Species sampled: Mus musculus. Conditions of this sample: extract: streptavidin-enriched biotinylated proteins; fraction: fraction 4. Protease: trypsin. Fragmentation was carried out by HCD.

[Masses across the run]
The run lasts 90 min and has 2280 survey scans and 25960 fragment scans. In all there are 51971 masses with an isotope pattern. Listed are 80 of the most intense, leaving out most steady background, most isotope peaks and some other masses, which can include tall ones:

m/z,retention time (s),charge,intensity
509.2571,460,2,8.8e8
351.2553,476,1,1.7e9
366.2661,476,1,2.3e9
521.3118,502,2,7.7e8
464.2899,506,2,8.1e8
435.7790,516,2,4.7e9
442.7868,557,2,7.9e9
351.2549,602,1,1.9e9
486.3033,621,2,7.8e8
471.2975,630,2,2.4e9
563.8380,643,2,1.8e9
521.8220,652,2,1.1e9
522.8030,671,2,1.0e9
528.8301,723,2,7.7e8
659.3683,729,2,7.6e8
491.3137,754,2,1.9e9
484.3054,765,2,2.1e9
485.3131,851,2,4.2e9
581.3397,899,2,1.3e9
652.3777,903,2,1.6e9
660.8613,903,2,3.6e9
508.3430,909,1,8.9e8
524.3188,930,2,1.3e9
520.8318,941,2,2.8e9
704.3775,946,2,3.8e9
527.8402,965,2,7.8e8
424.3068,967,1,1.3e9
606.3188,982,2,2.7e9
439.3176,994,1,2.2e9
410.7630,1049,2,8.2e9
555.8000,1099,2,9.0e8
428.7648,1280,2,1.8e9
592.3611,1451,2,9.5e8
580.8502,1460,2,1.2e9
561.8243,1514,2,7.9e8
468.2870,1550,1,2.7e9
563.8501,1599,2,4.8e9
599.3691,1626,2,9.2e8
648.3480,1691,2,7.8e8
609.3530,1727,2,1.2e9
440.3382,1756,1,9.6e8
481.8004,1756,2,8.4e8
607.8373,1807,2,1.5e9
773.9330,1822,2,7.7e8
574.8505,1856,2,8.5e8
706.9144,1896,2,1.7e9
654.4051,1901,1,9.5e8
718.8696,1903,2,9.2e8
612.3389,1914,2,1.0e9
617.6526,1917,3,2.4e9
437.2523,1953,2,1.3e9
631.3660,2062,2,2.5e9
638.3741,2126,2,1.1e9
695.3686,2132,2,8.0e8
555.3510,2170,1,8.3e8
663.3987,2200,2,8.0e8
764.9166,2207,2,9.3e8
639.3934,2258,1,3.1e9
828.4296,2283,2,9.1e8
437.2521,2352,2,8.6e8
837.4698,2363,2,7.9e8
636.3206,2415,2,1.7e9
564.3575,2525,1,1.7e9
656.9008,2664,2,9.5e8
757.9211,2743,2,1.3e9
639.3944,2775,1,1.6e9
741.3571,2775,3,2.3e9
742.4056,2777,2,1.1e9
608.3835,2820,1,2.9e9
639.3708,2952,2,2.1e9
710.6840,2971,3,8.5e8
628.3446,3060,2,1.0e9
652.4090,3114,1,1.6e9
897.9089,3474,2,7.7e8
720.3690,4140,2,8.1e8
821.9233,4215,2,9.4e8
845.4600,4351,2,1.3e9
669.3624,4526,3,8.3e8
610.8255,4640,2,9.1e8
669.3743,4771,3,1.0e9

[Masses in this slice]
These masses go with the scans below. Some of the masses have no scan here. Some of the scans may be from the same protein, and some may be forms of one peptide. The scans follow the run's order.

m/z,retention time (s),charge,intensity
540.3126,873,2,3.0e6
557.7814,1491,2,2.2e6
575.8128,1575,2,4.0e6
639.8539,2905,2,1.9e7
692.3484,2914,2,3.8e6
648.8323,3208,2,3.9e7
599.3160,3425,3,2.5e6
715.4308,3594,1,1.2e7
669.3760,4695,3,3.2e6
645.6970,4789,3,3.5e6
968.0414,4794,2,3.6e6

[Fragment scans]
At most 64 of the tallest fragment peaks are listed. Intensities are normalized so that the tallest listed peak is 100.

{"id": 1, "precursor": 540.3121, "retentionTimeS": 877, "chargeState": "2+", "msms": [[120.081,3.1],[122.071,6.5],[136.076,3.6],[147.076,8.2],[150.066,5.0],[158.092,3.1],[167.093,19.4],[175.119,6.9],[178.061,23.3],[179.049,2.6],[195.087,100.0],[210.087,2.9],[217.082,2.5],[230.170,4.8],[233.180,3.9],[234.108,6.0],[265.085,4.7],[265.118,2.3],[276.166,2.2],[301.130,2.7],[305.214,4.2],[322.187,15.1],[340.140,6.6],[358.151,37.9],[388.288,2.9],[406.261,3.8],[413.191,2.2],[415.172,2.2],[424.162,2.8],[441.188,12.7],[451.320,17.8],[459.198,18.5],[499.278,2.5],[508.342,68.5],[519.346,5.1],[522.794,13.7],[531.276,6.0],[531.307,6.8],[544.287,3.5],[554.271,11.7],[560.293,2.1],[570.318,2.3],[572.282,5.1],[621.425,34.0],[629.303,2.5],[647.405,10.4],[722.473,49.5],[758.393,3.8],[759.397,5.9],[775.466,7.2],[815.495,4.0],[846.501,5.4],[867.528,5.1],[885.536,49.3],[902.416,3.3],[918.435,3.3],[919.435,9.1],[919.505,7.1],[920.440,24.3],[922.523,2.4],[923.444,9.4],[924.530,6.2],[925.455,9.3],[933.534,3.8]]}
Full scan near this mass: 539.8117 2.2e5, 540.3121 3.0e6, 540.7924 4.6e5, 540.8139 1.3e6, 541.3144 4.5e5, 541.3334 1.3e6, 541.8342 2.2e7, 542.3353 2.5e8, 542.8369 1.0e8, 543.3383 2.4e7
Best candidate: GHYTIGK[TMTpro]
ID confidence: near certain, 98%
Protein: Tubulin alpha-1A chain (Tuba1a, P68369) (or a close relative)
Labelled peaks: {"451.32": "y1", "508.34": "y2", "621.43": "y3", "722.47": "y4", "885.54": "y5", "195.09": "b2", "358.15": "b3", "459.20": "b4", "572.28": "b5", "629.30": "b6", "867.53": "y5-H2O", "340.14": "b3-H2O", "441.19": "b4-H2O", "554.27": "b5-H2O", "167.09": "a2", "544.29": "a5", "531.31": "p-H2O 2+", "265.12": "internal YT", "301.13": "internal HY", "136.08": "imm Y", "305.21": "whole tag"}

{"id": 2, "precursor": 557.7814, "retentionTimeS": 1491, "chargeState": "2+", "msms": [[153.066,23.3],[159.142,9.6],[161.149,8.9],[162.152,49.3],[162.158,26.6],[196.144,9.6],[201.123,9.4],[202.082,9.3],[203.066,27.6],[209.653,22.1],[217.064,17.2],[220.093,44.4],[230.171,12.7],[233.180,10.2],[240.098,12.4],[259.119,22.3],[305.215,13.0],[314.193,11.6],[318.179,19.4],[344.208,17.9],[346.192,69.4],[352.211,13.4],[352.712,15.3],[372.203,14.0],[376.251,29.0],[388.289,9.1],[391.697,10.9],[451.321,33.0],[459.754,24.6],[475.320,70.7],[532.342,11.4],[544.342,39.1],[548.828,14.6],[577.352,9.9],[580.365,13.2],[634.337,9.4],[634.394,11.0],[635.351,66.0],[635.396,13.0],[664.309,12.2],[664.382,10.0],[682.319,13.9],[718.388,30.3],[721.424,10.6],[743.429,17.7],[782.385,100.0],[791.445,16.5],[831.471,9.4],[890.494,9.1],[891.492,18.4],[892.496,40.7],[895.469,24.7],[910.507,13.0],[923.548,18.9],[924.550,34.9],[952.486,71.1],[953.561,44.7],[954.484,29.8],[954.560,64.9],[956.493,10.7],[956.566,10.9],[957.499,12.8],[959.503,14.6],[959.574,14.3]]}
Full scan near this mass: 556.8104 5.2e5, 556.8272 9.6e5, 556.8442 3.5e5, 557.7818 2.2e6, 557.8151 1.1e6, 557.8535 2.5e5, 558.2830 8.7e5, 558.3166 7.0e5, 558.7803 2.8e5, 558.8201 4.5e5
Best candidate: [TMTpro]-AVC[Carbamidomethyl]M[Oxidation]LSN
ID confidence: near certain, 98%
Protein: Tubulin alpha-1A chain (Tuba1a, P68369) (or a close relative)
Labelled peaks: {"220.09": "y2", "376.25": "b1", "475.32": "b2", "635.35": "b3", "782.39": "b4", "895.47": "b5", "202.08": "y2-H2O", "203.07": "y2-NH3", "718.39": "b4-CH4SO", "831.47": "b5-CH4SO", "305.22": "whole tag"}

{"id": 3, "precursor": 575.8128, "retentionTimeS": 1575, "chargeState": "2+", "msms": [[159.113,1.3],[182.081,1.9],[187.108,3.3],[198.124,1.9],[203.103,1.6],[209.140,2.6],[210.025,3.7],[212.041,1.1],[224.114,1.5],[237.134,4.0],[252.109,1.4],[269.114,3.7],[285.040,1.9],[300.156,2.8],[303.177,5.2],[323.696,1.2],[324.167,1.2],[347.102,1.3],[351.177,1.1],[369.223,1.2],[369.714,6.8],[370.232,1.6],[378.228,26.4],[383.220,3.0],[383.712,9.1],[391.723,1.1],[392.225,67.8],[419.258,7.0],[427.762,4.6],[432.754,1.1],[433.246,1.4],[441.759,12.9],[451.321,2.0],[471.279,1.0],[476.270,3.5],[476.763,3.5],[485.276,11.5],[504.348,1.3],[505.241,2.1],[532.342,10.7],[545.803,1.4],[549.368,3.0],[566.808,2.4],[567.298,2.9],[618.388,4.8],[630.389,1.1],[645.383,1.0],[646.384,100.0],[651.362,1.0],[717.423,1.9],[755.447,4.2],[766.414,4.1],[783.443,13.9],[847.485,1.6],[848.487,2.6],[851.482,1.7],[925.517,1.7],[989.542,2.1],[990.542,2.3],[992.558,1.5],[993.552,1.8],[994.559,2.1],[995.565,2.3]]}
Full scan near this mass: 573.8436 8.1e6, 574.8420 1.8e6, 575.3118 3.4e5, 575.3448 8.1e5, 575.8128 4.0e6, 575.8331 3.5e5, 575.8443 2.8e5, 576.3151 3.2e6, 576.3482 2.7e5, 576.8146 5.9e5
Best candidate: [TMTpro]-NLNHVSY
ID confidence: near certain, 98%
Protein: Glutamate dehydrogenase 1, mitochondrial (Glud1, P26443)
Labelled peaks: {"182.08": "y1", "269.11": "y2", "505.24": "y4", "419.26": "b1", "532.34": "b2", "646.38": "b3", "783.44": "b4", "392.23": "b4 2+", "441.76": "b5 2+", "485.28": "b6 2+", "766.41": "b4-NH3", "383.22": "b4-H2O 2+", "383.71": "b4-NH3 2+", "432.75": "b5-H2O 2+", "433.25": "b5-NH3 2+", "476.27": "b6-H2O 2+", "476.76": "b6-NH3 2+", "504.35": "a2", "618.39": "a3", "755.45": "a4", "566.81": "p-H2O 2+", "567.30": "p-NH3 2+", "159.11": "internal VS-CO", "187.11": "internal VS", "209.14": "internal HV-CO", "224.11": "internal NH-CO", "237.13": "internal HV", "252.11": "internal NH", "324.17": "internal HVS", "351.18": "internal NHV"}

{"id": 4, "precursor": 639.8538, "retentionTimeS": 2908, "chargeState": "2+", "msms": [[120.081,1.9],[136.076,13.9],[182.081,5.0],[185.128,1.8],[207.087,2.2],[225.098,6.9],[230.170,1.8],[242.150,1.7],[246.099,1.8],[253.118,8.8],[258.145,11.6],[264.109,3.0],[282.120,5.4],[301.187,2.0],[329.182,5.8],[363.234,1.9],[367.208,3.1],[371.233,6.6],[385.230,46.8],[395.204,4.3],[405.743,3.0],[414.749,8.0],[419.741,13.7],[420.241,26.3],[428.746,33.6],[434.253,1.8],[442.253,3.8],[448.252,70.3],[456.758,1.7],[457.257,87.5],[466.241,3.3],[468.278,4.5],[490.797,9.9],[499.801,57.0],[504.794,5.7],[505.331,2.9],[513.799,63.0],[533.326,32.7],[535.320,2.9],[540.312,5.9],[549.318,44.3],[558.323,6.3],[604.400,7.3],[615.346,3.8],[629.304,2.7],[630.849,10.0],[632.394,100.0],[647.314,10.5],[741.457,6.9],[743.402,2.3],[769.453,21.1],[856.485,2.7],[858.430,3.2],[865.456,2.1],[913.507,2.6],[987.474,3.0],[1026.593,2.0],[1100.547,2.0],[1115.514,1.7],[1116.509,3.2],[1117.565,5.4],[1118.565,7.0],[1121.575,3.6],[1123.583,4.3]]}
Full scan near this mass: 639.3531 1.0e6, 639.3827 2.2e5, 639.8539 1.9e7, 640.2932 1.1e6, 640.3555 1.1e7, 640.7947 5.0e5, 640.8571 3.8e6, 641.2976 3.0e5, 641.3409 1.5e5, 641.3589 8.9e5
Best candidate: [TMTpro]-DIVHSGLAY
ID confidence: near certain, 99%
Protein: Glutamate dehydrogenase 1, mitochondrial (Glud1, P26443)
Labelled peaks: {"182.08": "y1", "253.12": "y2", "647.31": "y6", "420.24": "b1", "533.33": "b2", "632.39": "b3", "769.45": "b4", "385.23": "b4 2+", "856.49": "b5", "428.75": "b5 2+", "913.51": "b6", "457.26": "b6 2+", "1026.59": "b7", "513.80": "b7 2+", "549.32": "b8 2+", "629.30": "y6-H2O", "419.74": "b5-H2O 2+", "448.25": "b6-H2O 2+", "504.79": "b7-H2O 2+", "540.31": "b8-H2O 2+", "505.33": "a2", "604.40": "a3", "741.46": "a4", "630.85": "p-H2O 2+", "185.13": "internal LA", "207.09": "internal HS-H2O", "225.10": "internal HS", "242.15": "internal GLA", "258.15": "internal SGL", "264.11": "internal HSG-H2O", "282.12": "internal HSG", "329.18": "internal SGLA", "395.20": "internal HSGL", "136.08": "imm Y"}

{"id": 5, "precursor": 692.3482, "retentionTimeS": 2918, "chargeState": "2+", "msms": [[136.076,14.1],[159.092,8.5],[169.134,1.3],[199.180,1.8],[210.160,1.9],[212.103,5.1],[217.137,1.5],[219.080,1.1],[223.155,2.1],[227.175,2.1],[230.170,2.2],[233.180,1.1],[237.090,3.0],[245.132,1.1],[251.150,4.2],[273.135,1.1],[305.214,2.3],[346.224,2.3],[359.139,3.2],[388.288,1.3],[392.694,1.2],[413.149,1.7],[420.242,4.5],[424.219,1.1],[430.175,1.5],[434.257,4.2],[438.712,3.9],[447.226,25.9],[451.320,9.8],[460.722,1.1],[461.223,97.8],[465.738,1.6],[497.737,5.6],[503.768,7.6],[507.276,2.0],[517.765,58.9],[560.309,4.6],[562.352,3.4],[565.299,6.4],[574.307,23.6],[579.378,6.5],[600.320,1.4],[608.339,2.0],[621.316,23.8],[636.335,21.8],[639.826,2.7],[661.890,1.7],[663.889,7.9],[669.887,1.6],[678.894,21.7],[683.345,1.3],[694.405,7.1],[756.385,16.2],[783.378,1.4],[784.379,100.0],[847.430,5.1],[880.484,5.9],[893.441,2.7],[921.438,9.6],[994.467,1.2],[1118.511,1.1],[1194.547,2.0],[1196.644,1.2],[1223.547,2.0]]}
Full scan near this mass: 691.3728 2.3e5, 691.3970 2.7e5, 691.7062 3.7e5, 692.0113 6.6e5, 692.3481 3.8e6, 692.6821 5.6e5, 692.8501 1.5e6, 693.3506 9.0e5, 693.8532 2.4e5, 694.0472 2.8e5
Best candidate: [TMTpro]-DSNYHLLMS
ID confidence: near certain, 99%
Protein: Glutamate dehydrogenase 1, mitochondrial (Glud1, P26443)
Labelled peaks: {"237.09": "y2", "600.32": "y5", "420.24": "b1", "507.28": "b2", "621.32": "b3", "784.38": "b4", "921.44": "b5", "461.22": "b5 2+", "517.77": "b6 2+", "574.31": "b7 2+", "639.83": "b8 2+", "219.08": "y2-H2O", "565.30": "b7-H2O 2+", "756.39": "a4", "893.44": "a5", "683.35": "p-H2O 2+", "199.18": "internal LL-CO", "217.14": "internal LM-CO", "223.16": "internal HL-CO", "227.18": "internal LL", "245.13": "internal LM", "251.15": "internal HL", "136.08": "imm Y", "305.21": "whole tag"}

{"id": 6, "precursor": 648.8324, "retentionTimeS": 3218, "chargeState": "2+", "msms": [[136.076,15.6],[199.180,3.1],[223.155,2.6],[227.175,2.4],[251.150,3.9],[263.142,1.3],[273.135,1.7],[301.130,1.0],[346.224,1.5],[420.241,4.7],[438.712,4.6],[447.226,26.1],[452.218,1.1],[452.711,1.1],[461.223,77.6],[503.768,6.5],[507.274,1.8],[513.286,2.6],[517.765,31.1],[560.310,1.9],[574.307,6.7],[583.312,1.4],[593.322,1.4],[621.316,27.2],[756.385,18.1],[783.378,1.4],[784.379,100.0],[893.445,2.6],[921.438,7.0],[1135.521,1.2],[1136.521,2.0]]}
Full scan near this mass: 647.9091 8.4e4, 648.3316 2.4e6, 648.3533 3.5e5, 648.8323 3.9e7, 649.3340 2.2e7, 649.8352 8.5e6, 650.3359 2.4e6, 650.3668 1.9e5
Compared with scan 5, the neutral mass is about 87.03 Da lighter. The peaks in common include that scan's b1, b2, b3, b4, b5, b5 2+, b6 2+ and b7 2+. Moved by the same mass: that scan's y5 to 513.29 (y4 here).
Best candidate: [TMTpro]-DSNYHLLM
ID confidence: near certain, 99%
Protein: Glutamate dehydrogenase 1, mitochondrial (Glud1, P26443)
Labelled peaks: {"263.14": "y2", "513.29": "y4", "420.24": "b1", "507.27": "b2", "621.32": "b3", "784.38": "b4", "921.44": "b5", "461.22": "b5 2+", "517.77": "b6 2+", "574.31": "b7 2+", "452.22": "b5-H2O 2+", "452.71": "b5-NH3 2+", "593.32": "a3", "756.39": "a4", "893.45": "a5", "199.18": "internal LL-CO", "223.16": "internal HL-CO", "227.18": "internal LL", "251.15": "internal HL", "273.14": "internal YH-CO", "301.13": "internal YH", "136.08": "imm Y"}

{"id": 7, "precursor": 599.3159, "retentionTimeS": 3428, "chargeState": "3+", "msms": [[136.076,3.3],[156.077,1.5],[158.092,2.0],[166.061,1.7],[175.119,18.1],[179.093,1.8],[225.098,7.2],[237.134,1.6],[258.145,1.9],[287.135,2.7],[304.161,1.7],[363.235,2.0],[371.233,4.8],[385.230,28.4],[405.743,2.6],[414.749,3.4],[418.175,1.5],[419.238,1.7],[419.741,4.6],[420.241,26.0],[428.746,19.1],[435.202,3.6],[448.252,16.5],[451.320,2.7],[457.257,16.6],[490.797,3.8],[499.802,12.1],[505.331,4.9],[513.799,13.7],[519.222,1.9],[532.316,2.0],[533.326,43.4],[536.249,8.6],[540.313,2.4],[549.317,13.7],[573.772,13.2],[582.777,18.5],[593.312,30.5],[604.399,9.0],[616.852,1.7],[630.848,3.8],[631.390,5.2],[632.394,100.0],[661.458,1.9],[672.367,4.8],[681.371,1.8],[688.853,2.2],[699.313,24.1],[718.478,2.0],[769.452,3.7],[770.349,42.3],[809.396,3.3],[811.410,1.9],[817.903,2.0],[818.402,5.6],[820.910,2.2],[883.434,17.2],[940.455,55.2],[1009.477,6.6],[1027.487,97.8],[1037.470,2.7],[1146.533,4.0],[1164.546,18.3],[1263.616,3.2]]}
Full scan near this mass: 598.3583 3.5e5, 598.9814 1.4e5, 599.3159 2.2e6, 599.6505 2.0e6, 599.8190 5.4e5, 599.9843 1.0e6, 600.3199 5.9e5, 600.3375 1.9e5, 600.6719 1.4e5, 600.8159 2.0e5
Against scan 4, this peptide measures about 517.23 Da heavier. Recurring here: scan 4's b2, b3, b4, b4 2+, b5 2+, b6 2+, b7 2+ and b8 2+. Shifted by that mass: scan 4's y1 to 699.31 (y5 here), y2 to 770.35 (y6 here), y6 to 1164.55 (y10 here).
Best candidate: [TMTpro]-DIVHSGLAYTMER
ID confidence: near certain, 99%
Protein: Glutamate dehydrogenase 1, mitochondrial (Glud1, P26443)
Labelled peaks: {"175.12": "y1", "304.16": "y2", "435.20": "y3", "536.25": "y4", "699.31": "y5", "770.35": "y6", "883.43": "y7", "940.46": "y8", "1027.49": "y9", "1164.55": "y10", "582.78": "y10 2+", "1263.62": "y11", "688.85": "y12 2+", "420.24": "b1", "533.33": "b2", "632.39": "b3", "769.45": "b4", "385.23": "b4 2+", "428.75": "b5 2+", "457.26": "b6 2+", "513.80": "b7 2+", "549.32": "b8 2+", "630.85": "b9 2+", "681.37": "b10 2+", "811.41": "b12 2+", "158.09": "y1-NH3", "287.14": "y2-NH3", "418.18": "y3-NH3", "519.22": "y4-NH3", "1009.48": "y9-H2O", "1146.53": "y10-H2O", "573.77": "y10-H2O 2+", "419.74": "b5-H2O 2+", "448.25": "b6-H2O 2+", "540.31": "b8-H2O 2+", "672.37": "b10-H2O 2+", "505.33": "a2", "604.40": "a3", "593.31": "p-H2O 3+", "225.10": "internal HS", "237.13": "internal VH", "258.15": "internal SGL", "136.08": "imm Y"}

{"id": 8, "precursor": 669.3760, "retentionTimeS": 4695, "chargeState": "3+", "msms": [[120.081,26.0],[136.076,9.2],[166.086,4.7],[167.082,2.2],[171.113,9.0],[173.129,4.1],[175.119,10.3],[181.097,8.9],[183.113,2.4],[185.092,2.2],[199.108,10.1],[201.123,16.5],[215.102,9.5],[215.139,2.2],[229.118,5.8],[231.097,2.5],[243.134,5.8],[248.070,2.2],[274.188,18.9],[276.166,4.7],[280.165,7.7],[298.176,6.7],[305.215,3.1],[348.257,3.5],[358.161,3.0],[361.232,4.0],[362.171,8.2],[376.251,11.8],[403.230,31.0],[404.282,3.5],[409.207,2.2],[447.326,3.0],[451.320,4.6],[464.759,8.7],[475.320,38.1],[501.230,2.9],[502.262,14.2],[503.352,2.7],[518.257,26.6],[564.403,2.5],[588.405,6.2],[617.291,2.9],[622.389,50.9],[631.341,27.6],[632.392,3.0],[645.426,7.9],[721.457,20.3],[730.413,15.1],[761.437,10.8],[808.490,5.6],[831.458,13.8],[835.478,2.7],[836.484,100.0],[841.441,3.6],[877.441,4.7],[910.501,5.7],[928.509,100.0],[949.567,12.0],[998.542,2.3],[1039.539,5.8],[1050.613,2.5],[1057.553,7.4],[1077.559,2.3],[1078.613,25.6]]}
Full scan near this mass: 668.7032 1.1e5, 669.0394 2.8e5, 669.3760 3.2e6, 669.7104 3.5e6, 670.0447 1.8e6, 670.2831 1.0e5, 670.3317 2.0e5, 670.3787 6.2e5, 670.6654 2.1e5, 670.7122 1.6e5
Best candidate: [TMTpro]-AVFVDLEPTVIDEVR
ID confidence: near certain, 99%
Protein: Tubulin alpha-1A chain (Tuba1a, P68369) (or a close relative)
Labelled peaks: {"175.12": "y1", "274.19": "y2", "403.23": "y3", "518.26": "y4", "631.34": "y5", "730.41": "y6", "831.46": "y7", "928.51": "y8", "464.76": "y8 2+", "1057.55": "y9", "376.25": "b1", "475.32": "b2", "622.39": "b3", "721.46": "b4", "836.48": "b5", "949.57": "b6", "1078.61": "b7", "501.23": "y4-NH3", "910.50": "y8-H2O", "1039.54": "y9-H2O", "348.26": "a1", "447.33": "a2", "808.49": "a5", "1050.61": "a7", "171.11": "internal PT-CO", "173.13": "internal TV-CO", "181.10": "internal PT-H2O", "183.11": "internal TV-H2O", "199.11": "internal PT", "201.12": "internal TV", "215.10": "internal VD", "215.14": "internal LE-CO", "229.12": "internal DL", "243.13": "internal LE", "280.17": "internal PTV-H2O", "298.18": "internal PTV", "358.16": "internal DLE", "362.17": "internal FVD", "120.08": "imm F", "305.22": "whole tag"}

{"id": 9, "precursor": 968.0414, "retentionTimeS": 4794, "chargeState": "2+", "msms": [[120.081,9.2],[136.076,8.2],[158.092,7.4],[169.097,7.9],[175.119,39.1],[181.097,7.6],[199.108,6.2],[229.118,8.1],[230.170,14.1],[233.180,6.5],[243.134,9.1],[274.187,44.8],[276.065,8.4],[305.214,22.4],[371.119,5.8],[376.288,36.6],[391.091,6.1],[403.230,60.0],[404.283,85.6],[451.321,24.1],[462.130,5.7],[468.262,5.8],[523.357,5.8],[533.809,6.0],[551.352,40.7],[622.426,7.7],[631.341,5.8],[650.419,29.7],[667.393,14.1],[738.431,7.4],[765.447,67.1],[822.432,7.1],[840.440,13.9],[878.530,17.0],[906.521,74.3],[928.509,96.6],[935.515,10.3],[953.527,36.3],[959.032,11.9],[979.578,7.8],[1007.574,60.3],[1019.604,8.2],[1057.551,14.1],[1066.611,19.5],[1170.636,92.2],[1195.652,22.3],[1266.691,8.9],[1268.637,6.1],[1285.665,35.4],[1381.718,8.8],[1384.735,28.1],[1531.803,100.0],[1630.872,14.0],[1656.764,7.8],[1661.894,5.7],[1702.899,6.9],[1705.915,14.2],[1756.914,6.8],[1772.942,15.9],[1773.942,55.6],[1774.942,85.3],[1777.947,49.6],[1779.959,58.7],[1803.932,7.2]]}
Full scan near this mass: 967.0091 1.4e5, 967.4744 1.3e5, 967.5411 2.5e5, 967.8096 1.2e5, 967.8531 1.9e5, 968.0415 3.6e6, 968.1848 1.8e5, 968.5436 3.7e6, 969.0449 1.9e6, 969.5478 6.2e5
Compared with scan 8, this peptide measures about 71.04 Da lighter. Recurring here: scan 8's y1, y2, y3, y5, y8 and y9. Shifted by that mass: that scan's b2 to 404.28 (b1 here), b3 to 551.35 (b2 here), b4 to 650.42 (b3 here), b5 to 765.45 (b4 here), b6 to 878.53 (b5 here).
Best candidate: [TMTpro]-VFVDLEPTVIDEVR
ID confidence: near certain, 99%
Protein: Tubulin alpha-1A chain (Tuba1a, P68369) (or a close relative)
Labelled peaks: {"175.12": "y1", "274.19": "y2", "403.23": "y3", "631.34": "y5", "928.51": "y8", "1057.55": "y9", "1170.64": "y10", "1285.67": "y11", "1384.74": "y12", "1531.80": "y13", "404.28": "b1", "551.35": "b2", "650.42": "b3", "765.45": "b4", "878.53": "b5", "1007.57": "b6", "1661.89": "b12", "158.09": "y1-NH3", "1268.64": "y11-NH3", "376.29": "a1", "523.36": "a2", "622.43": "a3", "979.58": "a6", "959.03": "p-H2O 2+", "181.10": "internal PT-H2O", "199.11": "internal PT", "229.12": "internal DL", "243.13": "internal LE", "120.08": "imm F", "305.21": "whole tag"}

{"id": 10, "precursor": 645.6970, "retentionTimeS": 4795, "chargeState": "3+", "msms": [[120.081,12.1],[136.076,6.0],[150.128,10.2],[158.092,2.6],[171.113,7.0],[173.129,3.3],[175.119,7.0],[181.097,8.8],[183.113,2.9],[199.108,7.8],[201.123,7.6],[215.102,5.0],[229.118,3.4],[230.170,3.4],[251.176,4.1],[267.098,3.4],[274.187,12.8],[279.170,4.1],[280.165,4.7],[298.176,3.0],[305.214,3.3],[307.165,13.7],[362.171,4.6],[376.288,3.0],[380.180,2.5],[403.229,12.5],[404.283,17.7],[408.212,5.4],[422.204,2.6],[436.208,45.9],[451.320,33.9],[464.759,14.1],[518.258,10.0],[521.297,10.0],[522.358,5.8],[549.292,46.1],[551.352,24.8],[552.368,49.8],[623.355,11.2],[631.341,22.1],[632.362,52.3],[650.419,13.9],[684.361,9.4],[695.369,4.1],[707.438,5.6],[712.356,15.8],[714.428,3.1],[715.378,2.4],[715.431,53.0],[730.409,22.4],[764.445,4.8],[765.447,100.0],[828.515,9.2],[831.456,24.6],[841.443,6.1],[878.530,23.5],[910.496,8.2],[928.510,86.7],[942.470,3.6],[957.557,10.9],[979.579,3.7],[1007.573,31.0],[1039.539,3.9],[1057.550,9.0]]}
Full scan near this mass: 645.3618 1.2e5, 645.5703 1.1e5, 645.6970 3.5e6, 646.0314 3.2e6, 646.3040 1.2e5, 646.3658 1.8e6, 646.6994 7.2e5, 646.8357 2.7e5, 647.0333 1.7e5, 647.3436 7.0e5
The same neutral mass as scan 9, at another charge and at about the same time. Shared peaks include scan 9's b5, b6, y1, y2, y3, y5, y8 and y9.
Best candidate: [TMTpro]-VFVDLEPTVIDEVR
ID confidence: near certain, 99%
Protein: Tubulin alpha-1A chain (Tuba1a, P68369) (or a close relative)
Labelled peaks: {"175.12": "y1", "274.19": "y2", "403.23": "y3", "518.26": "y4", "631.34": "y5", "730.41": "y6", "831.46": "y7", "928.51": "y8", "464.76": "y8 2+", "1057.55": "y9", "404.28": "b1", "551.35": "b2", "650.42": "b3", "765.45": "b4", "878.53": "b5", "1007.57": "b6", "158.09": "y1-NH3", "307.17": "y5-H2O 2+", "910.50": "y8-H2O", "1039.54": "y9-H2O", "684.36": "y12-NH3 2+", "376.29": "a1", "979.58": "a6", "171.11": "internal PT-CO", "173.13": "internal TV-CO", "181.10": "internal PT-H2O", "183.11": "internal TV-H2O", "199.11": "internal PT", "201.12": "internal TV", "215.10": "internal VD", "229.12": "internal DL", "280.17": "internal PTV-H2O", "298.18": "internal PTV", "362.17": "internal FVD", "120.08": "imm F", "305.21": "whole tag"}

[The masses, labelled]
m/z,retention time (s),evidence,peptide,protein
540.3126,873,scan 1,GHYTIGK[TMTpro],Tuba1a (or a close relative)
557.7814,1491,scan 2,[TMTpro]-AVC[Carbamidomethyl]M[Oxidation]LSN,Tuba1a (or a close relative)
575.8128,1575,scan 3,[TMTpro]-NLNHVSY,Glud1
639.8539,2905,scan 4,[TMTpro]-DIVHSGLAY,Glud1
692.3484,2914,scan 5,[TMTpro]-DSNYHLLMS,Glud1
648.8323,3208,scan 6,[TMTpro]-DSNYHLLM,Glud1
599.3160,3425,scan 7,[TMTpro]-DIVHSGLAYTMER,Glud1
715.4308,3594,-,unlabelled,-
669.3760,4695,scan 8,[TMTpro]-AVFVDLEPTVIDEVR,Tuba1a (or a close relative)
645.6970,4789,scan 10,[TMTpro]-VFVDLEPTVIDEVR,Tuba1a (or a close relative)
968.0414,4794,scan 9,[TMTpro]-VFVDLEPTVIDEVR,Tuba1a (or a close relative)

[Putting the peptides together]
- Scans 1, 2, 8, 9 and 10: 4 peptides of Tubulin alpha-1A chain (Tuba1a, P68369). These scans cover residues 65-79, 106-112 and 374-380 of its 451 residues. Each could also come from a close relative.
- Scans 3, 4, 5, 6 and 7: 5 peptides of Glutamate dehydrogenase 1, mitochondrial (Glud1, P26443). These scans cover residues 445-451, 461-469 and 504-516 of its 558 residues.